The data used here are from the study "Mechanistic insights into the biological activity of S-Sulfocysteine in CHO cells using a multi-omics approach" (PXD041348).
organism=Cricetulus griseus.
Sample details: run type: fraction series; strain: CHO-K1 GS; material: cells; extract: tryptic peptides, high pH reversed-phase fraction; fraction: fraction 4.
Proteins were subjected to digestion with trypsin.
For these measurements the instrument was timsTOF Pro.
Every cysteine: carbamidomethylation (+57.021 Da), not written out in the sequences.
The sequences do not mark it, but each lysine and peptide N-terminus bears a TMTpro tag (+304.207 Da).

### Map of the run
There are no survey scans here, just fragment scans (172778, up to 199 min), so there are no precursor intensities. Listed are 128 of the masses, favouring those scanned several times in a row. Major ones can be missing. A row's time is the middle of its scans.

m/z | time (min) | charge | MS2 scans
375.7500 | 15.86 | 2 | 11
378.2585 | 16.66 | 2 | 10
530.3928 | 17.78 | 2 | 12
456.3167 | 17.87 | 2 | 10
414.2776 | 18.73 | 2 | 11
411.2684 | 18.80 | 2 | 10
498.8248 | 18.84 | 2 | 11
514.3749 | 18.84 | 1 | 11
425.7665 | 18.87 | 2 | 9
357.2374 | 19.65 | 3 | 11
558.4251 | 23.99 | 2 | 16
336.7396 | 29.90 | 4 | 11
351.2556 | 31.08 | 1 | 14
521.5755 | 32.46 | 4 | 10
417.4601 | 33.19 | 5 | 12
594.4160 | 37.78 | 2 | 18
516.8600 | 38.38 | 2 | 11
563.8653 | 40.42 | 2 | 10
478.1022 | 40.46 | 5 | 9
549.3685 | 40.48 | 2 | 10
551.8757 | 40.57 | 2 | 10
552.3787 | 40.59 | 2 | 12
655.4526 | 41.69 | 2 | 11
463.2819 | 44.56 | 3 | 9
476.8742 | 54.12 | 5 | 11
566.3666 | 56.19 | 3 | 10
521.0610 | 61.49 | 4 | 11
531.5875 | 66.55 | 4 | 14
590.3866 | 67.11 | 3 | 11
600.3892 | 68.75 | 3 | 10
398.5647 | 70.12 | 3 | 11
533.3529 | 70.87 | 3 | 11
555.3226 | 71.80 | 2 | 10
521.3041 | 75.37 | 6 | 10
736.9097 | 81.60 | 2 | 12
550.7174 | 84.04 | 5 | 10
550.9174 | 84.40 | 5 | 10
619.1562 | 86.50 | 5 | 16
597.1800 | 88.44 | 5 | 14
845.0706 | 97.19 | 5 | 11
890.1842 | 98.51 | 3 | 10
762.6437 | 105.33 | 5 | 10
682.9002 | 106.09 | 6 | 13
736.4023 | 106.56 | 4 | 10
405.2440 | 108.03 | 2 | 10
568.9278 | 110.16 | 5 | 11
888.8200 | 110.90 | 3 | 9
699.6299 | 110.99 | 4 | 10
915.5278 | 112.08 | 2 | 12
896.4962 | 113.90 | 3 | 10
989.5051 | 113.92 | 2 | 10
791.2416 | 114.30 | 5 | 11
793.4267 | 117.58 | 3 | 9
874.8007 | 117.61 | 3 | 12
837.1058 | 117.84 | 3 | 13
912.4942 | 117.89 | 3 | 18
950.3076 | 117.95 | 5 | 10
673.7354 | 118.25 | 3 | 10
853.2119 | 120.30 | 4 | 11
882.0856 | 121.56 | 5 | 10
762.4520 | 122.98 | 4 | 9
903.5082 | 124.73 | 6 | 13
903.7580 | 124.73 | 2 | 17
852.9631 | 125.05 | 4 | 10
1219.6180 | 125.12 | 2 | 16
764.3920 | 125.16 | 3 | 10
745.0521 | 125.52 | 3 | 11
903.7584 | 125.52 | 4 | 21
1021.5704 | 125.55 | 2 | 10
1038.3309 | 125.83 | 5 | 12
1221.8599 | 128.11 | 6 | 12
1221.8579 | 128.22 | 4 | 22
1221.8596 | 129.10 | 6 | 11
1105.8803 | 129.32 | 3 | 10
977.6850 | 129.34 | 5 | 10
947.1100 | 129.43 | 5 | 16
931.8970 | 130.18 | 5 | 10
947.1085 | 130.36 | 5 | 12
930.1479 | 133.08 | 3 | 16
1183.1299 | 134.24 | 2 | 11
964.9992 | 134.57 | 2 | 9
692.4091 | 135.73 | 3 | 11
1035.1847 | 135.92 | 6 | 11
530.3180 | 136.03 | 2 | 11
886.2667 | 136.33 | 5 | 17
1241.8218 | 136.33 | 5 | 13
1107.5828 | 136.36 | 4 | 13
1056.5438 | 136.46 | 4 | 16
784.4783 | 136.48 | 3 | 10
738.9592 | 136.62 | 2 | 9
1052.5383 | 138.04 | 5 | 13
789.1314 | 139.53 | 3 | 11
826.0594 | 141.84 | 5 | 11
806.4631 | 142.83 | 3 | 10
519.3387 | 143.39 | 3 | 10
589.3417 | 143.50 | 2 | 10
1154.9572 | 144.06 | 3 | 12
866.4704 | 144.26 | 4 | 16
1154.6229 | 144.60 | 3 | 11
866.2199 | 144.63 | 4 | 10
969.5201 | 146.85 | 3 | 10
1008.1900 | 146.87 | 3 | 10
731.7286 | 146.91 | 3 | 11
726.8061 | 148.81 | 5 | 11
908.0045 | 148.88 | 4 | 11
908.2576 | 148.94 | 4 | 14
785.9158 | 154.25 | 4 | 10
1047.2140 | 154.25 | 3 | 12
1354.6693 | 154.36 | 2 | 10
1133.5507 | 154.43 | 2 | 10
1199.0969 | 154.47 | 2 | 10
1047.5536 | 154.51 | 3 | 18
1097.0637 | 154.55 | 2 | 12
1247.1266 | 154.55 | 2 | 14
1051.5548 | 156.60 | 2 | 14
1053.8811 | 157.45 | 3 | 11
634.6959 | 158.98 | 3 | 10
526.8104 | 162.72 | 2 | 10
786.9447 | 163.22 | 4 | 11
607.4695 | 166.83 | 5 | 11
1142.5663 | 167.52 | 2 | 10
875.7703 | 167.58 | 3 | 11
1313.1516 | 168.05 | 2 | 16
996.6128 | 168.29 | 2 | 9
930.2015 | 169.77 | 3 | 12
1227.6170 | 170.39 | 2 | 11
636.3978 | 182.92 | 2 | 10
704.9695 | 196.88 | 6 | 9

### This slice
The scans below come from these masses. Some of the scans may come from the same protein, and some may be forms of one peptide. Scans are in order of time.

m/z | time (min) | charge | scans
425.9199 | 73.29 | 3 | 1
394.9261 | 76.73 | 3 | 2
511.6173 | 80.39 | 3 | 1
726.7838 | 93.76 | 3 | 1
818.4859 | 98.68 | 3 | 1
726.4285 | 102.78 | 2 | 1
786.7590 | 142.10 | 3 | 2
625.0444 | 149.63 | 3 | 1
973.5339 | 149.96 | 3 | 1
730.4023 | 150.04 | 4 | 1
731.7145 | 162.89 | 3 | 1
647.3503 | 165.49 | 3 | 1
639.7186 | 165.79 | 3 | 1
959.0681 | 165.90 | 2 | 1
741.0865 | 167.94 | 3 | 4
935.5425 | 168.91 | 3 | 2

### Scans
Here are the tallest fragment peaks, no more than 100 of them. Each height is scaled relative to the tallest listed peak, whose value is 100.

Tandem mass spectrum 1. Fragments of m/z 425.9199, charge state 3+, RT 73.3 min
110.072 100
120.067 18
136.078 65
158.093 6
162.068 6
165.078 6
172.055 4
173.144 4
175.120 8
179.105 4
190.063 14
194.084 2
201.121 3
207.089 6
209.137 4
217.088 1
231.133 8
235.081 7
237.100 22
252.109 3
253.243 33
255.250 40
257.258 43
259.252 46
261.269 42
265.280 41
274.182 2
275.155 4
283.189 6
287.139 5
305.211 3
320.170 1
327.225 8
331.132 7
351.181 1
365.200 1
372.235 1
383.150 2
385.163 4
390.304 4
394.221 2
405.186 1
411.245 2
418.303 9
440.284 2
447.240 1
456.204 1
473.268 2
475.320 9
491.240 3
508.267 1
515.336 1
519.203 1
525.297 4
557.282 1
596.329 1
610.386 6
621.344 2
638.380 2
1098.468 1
First choice: LGYLNHVR, probability 99%
From: CDK-activating kinase assembly factor MAT1 (Mnat1, A0A8C2M2X6)
Ion assignments: immonium H (110.072); immonium Y (136.078); y1-NH3 (158.093); y1 (175.120); y2 (274.182); a1 (390.304); y3-NH3 (394.221); y3 (411.245); b1 (418.303); b2 (475.320); y4-NH3 (508.267); y4 (525.297); a3 (610.386); y5-NH3 (621.344); b3 (638.380)

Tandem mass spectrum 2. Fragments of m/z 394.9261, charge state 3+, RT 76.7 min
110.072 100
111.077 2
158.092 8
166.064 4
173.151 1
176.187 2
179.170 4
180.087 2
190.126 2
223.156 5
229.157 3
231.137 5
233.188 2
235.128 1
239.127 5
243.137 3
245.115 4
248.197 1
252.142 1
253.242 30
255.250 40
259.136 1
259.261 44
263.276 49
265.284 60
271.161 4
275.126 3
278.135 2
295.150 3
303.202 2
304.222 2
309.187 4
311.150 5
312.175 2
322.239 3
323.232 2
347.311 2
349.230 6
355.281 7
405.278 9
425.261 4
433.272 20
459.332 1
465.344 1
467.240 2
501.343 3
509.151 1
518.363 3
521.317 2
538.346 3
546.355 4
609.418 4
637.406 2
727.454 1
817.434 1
First choice: QLVLLHR, probability 99%
From: lysophospholipase (Pnpla6, A0A9J7JI58)
Ion assignments: immonium H (110.072); immonium H iso1 (111.077); y1-NH3 (158.092); y2-NH3 (295.150); y2 (312.175); a1 (405.278); y3 (425.261); b1 (433.272); a2 (518.363); y4-NH3 (521.317); y4 (538.346); b2 (546.355); y5 (637.406)

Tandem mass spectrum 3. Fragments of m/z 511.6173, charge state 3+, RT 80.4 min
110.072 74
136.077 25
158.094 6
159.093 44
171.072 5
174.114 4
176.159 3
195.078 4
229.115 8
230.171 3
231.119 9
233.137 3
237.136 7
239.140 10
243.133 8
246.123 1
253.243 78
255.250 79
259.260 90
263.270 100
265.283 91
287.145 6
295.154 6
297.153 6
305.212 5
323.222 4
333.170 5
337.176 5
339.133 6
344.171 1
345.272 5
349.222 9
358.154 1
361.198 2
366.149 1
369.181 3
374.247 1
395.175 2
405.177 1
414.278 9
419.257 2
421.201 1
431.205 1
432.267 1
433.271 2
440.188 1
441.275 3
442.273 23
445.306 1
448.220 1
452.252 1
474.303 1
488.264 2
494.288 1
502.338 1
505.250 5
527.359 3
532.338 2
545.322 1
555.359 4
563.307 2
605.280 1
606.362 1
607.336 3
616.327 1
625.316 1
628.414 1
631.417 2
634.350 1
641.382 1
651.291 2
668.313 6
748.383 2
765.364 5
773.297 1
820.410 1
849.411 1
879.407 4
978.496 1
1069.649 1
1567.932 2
First choice: HLVNPYGSWR, probability 99%
From: Large ribosomal subunit protein mL45 (Mrpl45, A0A8C2L6W2)
Ion assignments: immonium H (110.072); immonium Y (136.077); y1-NH3 (158.094); immonium W (159.093); tag ion (305.212); y2-NH3 (344.171); y2 (361.198); int PYGS (405.177); a1 (414.278); y3-NH3 (431.205); b5++ (433.271); b1 (442.273); y4 (505.250); a2 (527.359); b2 (555.359); y5-NH3 (651.291); y5 (668.313); y6 (765.364); y7 (879.407); y8 (978.496)

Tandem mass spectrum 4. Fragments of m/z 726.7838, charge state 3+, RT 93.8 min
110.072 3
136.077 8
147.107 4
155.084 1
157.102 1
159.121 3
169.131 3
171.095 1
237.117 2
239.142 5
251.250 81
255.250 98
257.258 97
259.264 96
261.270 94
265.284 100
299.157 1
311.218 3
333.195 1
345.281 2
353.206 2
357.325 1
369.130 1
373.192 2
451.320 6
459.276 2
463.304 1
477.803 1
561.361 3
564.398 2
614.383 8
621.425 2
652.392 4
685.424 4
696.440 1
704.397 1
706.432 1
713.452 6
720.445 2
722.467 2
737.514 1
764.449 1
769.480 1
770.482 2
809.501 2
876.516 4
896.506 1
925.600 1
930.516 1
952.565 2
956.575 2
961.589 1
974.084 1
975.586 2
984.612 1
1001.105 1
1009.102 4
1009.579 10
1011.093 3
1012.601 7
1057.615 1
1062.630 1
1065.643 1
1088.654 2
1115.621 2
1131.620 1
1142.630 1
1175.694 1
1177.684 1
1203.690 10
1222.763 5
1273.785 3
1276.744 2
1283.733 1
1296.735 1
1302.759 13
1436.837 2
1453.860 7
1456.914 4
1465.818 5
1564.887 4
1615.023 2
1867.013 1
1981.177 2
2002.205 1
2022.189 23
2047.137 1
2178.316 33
First choice: STKPVTFSTGIK, probability 90%
From: CDK-activating kinase assembly factor MAT1 (Mnat1, A0A8C2M2X6)
Ion assignments: y3++ (311.218); y1 (451.320); b3++ (463.304); b5++ (561.361); y2 (564.398); y3 (621.425); b7++ (685.424); y4 (722.467); y5 (809.501); b3 (925.600); y6 (956.575); y7 (1057.615); b6 (1222.763); precursor (2178.316)
Another precursor seems to contribute: KESYSVYVYK, 3+, precursor 726.76. Ions: y2 (614.383); y3 (713.452); y4 (876.516); y5 (975.586); b5 (1203.690); b6 (1302.759); b7 (1465.818); b8 (1564.887)

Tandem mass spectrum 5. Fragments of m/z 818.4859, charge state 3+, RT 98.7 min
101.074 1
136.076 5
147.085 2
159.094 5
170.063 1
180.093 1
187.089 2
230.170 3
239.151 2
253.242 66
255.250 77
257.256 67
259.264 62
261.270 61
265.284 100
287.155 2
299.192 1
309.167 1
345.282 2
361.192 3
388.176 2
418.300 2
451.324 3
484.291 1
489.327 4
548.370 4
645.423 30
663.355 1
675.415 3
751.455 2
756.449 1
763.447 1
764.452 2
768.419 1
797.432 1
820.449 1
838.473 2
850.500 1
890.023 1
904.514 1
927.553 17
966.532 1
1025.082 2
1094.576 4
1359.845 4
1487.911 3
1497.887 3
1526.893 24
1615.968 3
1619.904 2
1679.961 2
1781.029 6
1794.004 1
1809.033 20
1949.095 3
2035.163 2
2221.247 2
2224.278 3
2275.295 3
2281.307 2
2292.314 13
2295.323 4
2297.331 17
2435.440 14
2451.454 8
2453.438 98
First choice: LSWFQQKPGQPPK, probability 99%
Ion assignments: immonium W (159.094); b1 (418.300); y2 (548.370); y3 (645.423); y4-NH3 (756.449); b4 (838.473); y6 (927.553); b5 (966.532); y7 (1359.845); y8 (1487.911); b7 (1526.893); y9 (1615.968); a10 (1781.029); b10 (1809.033); y11 (1949.095); precursor (2453.438)

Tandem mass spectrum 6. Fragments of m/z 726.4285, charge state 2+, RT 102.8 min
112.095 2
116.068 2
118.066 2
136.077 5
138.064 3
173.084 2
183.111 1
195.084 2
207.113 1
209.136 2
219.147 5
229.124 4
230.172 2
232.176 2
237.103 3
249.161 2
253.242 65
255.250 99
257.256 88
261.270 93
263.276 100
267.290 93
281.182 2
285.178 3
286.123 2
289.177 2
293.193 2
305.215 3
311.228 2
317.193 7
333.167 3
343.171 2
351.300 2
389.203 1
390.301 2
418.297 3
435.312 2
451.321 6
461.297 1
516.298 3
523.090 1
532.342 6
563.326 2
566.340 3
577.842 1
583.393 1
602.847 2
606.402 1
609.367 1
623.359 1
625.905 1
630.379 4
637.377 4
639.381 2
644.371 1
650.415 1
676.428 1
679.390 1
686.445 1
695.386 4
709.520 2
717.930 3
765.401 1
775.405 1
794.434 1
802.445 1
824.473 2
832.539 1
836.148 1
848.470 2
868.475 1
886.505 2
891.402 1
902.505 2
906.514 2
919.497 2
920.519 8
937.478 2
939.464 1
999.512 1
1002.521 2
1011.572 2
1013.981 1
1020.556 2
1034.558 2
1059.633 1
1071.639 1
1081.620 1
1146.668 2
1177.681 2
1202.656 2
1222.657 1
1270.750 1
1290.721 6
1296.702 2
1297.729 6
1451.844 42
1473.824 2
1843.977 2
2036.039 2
First choice: LNPWADK, probability 90%
From: lysophospholipase (Pnpla6, A0A9J7JI58)
Ion assignments: tag ion (305.215); a1 (390.301); b1 (418.297); y1 (451.321); b2 (532.342); y2 (566.340); y3 (637.377); b5 (886.505); y5-H2O (902.505); y5 (920.519); y6 (1034.558); precursor (1451.844)

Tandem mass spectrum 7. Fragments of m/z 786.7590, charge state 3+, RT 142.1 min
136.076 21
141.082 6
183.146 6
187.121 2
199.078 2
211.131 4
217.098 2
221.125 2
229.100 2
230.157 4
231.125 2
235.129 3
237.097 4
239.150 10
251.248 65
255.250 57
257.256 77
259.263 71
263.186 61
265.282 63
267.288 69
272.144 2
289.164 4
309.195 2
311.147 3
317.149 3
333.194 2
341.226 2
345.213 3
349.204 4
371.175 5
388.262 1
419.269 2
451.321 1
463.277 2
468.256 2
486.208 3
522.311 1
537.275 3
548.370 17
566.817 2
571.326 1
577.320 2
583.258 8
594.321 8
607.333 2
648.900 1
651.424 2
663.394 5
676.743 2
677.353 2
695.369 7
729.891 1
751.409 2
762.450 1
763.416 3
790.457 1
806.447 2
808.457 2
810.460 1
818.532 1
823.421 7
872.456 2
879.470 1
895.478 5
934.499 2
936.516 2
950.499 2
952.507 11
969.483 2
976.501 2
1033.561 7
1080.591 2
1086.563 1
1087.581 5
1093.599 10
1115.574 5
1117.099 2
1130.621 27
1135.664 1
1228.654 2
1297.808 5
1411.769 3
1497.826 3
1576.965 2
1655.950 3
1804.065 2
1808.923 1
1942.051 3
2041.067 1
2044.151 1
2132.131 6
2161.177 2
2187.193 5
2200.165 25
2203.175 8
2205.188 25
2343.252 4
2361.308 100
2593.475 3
First choice: ASMTLSGYLPPLCDPK, probability 90%
From: lysophospholipase (Pnpla6, A0A9J7JI58)
Ion assignments: immonium Y (136.076); y1 (451.321); b2 (463.277); y2 (548.370); b3 (594.321); y3 (663.394); b4-H2O (677.353); b4 (695.369); b5-H2O (790.457); b5 (808.457); y4 (823.421); b6 (895.478); b7-H2O (934.499); y5 (936.516); b7 (952.507); y6 (1033.561); b8 (1115.574); y7 (1130.621); b9 (1228.654)

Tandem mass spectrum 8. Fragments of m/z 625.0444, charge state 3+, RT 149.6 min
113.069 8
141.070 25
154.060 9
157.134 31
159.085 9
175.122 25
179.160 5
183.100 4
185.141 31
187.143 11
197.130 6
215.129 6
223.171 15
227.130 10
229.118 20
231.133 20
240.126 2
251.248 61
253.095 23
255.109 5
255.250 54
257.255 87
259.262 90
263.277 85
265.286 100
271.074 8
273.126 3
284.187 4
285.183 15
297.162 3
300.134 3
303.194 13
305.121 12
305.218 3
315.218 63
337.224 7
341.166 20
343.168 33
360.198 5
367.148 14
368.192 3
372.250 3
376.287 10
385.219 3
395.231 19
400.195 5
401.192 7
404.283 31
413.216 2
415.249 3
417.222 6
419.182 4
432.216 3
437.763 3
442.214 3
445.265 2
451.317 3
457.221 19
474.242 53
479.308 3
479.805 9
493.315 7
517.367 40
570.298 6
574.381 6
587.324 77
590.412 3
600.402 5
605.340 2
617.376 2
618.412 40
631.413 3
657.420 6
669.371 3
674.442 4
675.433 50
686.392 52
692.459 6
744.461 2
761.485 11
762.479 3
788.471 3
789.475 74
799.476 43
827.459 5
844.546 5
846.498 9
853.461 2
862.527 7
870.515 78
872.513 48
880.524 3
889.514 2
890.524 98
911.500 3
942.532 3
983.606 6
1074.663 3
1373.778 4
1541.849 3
First choice: VLTGNTIALVLGGGGAR, probability 99%
From: lysophospholipase (Pnpla6, A0A9J7JI58)
Ion assignments: y1 (175.122); y4-NH3 (343.168); y4 (360.198); a1 (376.287); y5-NH3 (400.195); b1 (404.283); y5 (417.222); y6-NH3 (457.221); y6 (474.242); b2 (517.367); y7-NH3 (570.298); y7 (587.324); a3 (590.412); b3-H2O (600.402); b3 (618.412); b4-H2O (657.420); y8-NH3 (669.371); b4 (675.433); y8 (686.392); a5 (761.485); b5 (789.475); y9 (799.476); a6 (862.527); y10 (870.515); b6-H2O (872.513); b6 (890.524); y11 (983.606)

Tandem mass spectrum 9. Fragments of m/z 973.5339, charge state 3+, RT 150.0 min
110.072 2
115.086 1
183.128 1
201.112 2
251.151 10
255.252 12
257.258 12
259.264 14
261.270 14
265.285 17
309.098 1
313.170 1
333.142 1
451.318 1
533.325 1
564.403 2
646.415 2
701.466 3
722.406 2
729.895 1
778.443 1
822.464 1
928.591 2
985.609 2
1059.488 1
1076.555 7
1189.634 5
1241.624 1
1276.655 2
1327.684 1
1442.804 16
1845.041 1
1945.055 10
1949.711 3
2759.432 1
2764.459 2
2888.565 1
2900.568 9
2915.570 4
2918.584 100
First choice: LDLSNNDISSLPCSLGNLHLK, probability 99%
From: Leucine-rich repeat-containing protein 40 (H671_1g2558, A0A061IMK9)
Ion assignments: immonium H (110.072); y1 (451.318); b2 (533.325); y2 (564.403); b3 (646.415); y3 (701.466); y11++ (778.443); y5 (928.591); y6 (985.609); b7 (1076.555); b8 (1189.634); b9 (1276.655); y10 (1442.804); precursor (2918.584)

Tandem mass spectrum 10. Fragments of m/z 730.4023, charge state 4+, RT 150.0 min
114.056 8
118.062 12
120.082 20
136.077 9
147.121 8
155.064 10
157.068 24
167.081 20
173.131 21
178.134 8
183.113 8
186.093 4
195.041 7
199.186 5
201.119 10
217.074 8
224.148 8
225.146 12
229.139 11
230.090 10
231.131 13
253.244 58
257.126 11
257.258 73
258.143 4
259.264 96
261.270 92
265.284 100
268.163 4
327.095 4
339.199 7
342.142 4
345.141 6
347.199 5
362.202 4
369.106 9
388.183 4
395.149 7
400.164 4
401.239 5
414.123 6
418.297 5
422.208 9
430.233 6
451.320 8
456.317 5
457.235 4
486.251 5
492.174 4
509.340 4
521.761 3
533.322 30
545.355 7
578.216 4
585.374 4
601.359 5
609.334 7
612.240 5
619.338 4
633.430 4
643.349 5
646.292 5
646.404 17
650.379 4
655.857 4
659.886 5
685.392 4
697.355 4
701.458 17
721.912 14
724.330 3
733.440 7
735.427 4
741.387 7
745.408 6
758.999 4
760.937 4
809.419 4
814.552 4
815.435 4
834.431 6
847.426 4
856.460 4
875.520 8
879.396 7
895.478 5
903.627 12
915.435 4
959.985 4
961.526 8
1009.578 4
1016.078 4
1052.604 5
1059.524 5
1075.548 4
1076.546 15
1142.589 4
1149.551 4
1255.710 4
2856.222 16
The same neutral mass as scan 9, in a different charge state and at about the same time. The peaks in common include that scan's b2, b3, b7, y1 and y3.
First choice: LDLSNNDISSLPCSLGNLHLK, probability 90%
From: Leucine-rich repeat-containing protein 40 (H671_1g2558, A0A061IMK9)
Ion assignments: b1 (418.297); y1 (451.320); b2 (533.322); b3 (646.404); y3 (701.458); y10++ (721.912); b4 (733.440); y4 (814.552); y20+++ (834.431); b6 (961.526); b7-NH3 (1059.524); b7 (1076.546)

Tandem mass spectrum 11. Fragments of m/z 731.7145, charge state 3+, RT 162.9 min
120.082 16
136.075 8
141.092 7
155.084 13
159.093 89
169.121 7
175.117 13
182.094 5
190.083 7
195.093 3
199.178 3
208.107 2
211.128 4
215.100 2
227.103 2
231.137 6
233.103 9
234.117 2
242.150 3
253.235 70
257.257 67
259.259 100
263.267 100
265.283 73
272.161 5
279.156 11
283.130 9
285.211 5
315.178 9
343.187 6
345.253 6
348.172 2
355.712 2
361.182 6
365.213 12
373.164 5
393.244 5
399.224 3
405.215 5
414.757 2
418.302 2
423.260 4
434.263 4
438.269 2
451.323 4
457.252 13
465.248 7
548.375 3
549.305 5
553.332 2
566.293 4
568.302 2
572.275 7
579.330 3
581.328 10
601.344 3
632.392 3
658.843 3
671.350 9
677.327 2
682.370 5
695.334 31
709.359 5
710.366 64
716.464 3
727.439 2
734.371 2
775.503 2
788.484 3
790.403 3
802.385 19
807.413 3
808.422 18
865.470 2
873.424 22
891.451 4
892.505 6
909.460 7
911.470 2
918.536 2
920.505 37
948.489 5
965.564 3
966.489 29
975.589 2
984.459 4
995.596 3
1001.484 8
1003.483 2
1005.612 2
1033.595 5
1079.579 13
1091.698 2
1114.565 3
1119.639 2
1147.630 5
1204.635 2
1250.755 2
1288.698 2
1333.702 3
First choice: CTELTGIIQAMVDGQPR, probability 99%
From: ERI1 exoribonuclease 3 (Eri3, A0A8C2N3C1)
Ion assignments: y1 (175.117); y4 (457.252); b1 (465.248); b2 (566.293); y5 (572.275); y6 (671.350); b3-H2O (677.327); b3 (695.334); b4-H2O (790.403); y7 (802.385); b4 (808.422); y8 (873.424); b5-H2O (891.451); b5 (909.460); b6-H2O (948.489); b6 (966.489); y9-NH3 (984.459); y9 (1001.484); b7 (1079.579); y10 (1114.565)

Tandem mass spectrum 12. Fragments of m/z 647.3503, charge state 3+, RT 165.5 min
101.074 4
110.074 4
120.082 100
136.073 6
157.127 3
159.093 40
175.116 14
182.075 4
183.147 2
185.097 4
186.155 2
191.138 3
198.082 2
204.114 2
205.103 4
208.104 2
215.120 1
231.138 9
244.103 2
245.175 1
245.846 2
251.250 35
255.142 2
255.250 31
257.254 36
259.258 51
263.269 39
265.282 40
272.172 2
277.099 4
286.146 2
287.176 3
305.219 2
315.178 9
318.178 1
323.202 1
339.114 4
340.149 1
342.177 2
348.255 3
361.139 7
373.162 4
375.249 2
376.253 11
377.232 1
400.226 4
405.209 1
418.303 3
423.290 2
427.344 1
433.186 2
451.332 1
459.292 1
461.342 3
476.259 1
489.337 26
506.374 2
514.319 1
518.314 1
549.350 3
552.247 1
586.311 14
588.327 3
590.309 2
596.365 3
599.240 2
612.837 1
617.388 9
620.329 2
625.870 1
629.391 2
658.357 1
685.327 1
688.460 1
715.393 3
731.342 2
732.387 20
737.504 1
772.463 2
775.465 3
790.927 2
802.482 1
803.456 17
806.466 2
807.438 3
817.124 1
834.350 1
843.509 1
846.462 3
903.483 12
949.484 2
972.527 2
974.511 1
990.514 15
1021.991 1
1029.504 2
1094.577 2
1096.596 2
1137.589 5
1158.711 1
First choice: ALQDAFSGLFWQPR, probability 99%
From: CDK-activating kinase assembly factor MAT1 (Mnat1, A0A8C2M2X6)
Ion assignments: immonium F (120.082); immonium W (159.093); y1 (175.116); y2-NH3 (255.142); y2 (272.172); a1 (348.255); b1 (376.253); y3 (400.226); a2 (461.342); b2 (489.337); y4 (586.311); b3 (617.388); b4-NH3 (715.393); a5 (775.465); b5 (803.456); y6 (846.462); y7 (903.483); y8 (990.514); b8 (1094.577); y9 (1137.589)

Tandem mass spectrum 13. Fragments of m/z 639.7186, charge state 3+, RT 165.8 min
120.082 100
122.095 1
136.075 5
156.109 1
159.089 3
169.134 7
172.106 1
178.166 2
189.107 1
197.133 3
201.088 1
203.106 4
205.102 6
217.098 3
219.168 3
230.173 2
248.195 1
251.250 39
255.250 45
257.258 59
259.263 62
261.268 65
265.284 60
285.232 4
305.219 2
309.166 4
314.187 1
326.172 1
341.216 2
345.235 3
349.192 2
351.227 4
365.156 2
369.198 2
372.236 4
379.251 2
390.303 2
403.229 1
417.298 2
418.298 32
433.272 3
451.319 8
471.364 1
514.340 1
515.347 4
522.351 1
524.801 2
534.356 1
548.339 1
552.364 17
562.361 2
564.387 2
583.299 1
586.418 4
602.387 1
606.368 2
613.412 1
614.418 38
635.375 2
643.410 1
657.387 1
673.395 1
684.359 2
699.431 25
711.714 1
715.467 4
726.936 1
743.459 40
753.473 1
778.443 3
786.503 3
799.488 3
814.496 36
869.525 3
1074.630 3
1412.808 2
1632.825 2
First choice: LPVEAFSAVFTK, probability 99%
From: lysophospholipase (Pnpla6, A0A9J7JI58)
Ion assignments: immonium F (120.082); int EA (201.088); int PVE (326.172); y3-H2O++ (341.216); a1 (390.303); b1 (418.298); y1 (451.319); b2 (515.347); y2-H2O (534.356); y2 (552.364); a3 (586.418); b3 (614.418); y3 (699.431); a4 (715.467); b4 (743.459); a5 (786.503); b5 (814.496); y5 (869.525)

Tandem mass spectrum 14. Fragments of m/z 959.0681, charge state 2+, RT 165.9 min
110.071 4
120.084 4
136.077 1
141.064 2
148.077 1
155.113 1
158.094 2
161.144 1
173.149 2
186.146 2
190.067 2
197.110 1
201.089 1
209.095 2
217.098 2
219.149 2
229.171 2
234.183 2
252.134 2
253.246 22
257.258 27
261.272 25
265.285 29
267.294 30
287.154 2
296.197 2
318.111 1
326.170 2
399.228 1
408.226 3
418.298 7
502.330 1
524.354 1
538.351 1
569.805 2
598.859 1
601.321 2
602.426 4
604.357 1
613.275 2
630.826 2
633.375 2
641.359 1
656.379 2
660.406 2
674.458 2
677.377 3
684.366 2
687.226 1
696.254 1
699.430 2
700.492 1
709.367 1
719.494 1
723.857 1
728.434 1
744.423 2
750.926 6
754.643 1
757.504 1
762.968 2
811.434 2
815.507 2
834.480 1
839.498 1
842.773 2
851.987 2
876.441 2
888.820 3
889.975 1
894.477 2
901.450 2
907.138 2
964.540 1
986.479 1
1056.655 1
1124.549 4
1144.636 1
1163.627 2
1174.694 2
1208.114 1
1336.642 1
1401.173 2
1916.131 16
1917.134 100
First choice: LPVEAFSAVFTK, probability 90%
From: lysophospholipase (Pnpla6, A0A9J7JI58)
Ion assignments: b1 (418.298); y3 (699.430); y8 (1174.694); precursor (1917.134)

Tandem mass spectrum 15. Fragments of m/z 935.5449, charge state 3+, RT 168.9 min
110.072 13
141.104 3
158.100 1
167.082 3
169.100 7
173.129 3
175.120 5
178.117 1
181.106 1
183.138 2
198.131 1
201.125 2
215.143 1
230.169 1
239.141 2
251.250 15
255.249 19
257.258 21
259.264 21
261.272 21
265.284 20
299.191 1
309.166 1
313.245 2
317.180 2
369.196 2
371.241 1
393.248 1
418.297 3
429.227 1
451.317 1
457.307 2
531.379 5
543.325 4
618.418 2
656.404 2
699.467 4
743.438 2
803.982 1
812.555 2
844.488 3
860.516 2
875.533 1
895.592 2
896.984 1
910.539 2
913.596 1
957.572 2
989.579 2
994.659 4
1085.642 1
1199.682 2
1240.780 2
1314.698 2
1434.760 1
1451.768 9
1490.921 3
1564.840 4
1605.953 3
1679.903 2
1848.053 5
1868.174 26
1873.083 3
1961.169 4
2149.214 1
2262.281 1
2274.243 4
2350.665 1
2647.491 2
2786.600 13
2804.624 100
First choice: LLPALTVLDIHDNQLTSLPSAIR, probability 99%
From: Leucine-rich repeat-containing protein 40 (H671_1g2558, A0A061IMK9)
Ion assignments: immonium H (110.072); y1 (175.120); b1 (418.297); b2 (531.379); y5 (543.325); y6 (656.404); b4 (699.467); y7 (743.438); b5 (812.555); y8 (844.488); b13++ (860.516); b6-H2O (895.592); y16++ (896.984); b6 (913.596); y9 (957.572); b7-H2O (994.659); y10 (1085.642); y11 (1199.682); b9 (1240.780); y12 (1314.698); y13 (1451.768); b11 (1490.921); y14 (1564.840); b12 (1605.953); b14 (1848.053); b15 (1961.169); b17 (2149.214); b18 (2262.281); y21 (2274.243); precursor (2804.624)

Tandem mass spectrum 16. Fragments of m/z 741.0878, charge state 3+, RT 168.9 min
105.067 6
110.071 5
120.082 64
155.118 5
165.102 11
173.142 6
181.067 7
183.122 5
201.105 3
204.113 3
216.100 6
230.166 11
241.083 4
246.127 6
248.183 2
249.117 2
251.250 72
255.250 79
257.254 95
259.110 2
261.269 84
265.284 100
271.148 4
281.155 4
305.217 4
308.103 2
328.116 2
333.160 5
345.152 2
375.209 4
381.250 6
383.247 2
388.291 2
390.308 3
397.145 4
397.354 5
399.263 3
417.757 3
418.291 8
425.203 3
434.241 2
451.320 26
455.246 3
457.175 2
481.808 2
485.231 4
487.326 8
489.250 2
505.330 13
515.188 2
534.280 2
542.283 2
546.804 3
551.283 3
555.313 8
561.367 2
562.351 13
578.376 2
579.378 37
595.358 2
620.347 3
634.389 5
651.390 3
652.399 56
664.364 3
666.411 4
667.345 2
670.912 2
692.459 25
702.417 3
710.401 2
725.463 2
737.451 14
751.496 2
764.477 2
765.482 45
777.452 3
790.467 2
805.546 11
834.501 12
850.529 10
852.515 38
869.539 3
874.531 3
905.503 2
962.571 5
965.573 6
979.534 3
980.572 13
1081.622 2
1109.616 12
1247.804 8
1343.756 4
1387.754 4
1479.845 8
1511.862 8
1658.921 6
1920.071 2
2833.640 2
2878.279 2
First choice: LSFISQEFCLLQK, probability 99%
From: Leucine-rich repeat-containing protein 40 (H671_1g2558, A0A061IMK9)
Ion assignments: immonium F (120.082); y1 (451.320); b2 (505.330); y2-H2O (561.367); y2-NH3 (562.351); y2 (579.378); b3-H2O (634.389); b3 (652.399); y3 (692.459); b4 (765.482); y4 (805.546); b5-H2O (834.501); b5 (852.515); b6-H2O (962.571); y5 (965.573); b6 (980.572); a7 (1081.622); b7 (1109.616)
Another precursor seems to contribute: TFLALINQVFPAEEDSKK, 4+, precursor 741.43. Ions: b3 (666.411); b4 (737.451); b5 (850.529); y6 (1343.756); y8 (1511.862); y9 (1658.921)

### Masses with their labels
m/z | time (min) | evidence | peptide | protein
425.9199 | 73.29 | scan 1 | LGYLNHVR | Mnat1
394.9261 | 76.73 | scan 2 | QLVLLHR | Pnpla6
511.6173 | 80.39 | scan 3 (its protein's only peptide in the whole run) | HLVNPYGSWR | Mrpl45 (rests on one peptide)
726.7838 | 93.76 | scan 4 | STKPVTFSTGIK | Mnat1
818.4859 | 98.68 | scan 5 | LSWFQQKPGQPPK | -
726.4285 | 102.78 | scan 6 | LNPWADK | Pnpla6
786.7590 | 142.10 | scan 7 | ASMTLSGYLPPLCDPK | Pnpla6
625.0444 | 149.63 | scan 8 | VLTGNTIALVLGGGGAR | Pnpla6
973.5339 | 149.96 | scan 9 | LDLSNNDISSLPCSLGNLHLK | Leucine-rich repeat-containing protein 40 (A0A061IMK9)
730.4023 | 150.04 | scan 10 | LDLSNNDISSLPCSLGNLHLK | Leucine-rich repeat-containing protein 40 (A0A061IMK9)
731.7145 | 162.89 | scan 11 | CTELTGIIQAMVDGQPR | Eri3
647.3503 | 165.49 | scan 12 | ALQDAFSGLFWQPR | Mnat1
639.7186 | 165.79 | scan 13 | LPVEAFSAVFTK | Pnpla6
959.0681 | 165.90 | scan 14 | LPVEAFSAVFTK | Pnpla6
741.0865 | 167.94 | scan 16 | LSFISQEFCLLQK | Leucine-rich repeat-containing protein 40 (A0A061IMK9)
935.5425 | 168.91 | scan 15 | LLPALTVLDIHDNQLTSLPSAIR | Leucine-rich repeat-containing protein 40 (A0A061IMK9)

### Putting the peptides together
- Scans 1, 4 and 12: 3 peptides of CDK-activating kinase assembly factor MAT1 (Mnat1, A0A8C2M2X6). These scans cover residues 217-228, 269-276 and 296-309 of its 309 residues.
- Scans 2, 6, 7, 8, 13 and 14: 5 peptides of lysophospholipase (Pnpla6, A0A9J7JI58). These scans cover residues 280-291, 887-893, 957-973, 1096-1111 and 1168-1174 of its 1355 residues.
- Scans 9, 10, 15 and 16: 3 peptides of Leucine-rich repeat-containing protein 40 (H671_1g2558, A0A061IMK9). These scans cover residues 103-125, 317-337 and 461-473 of its 647 residues.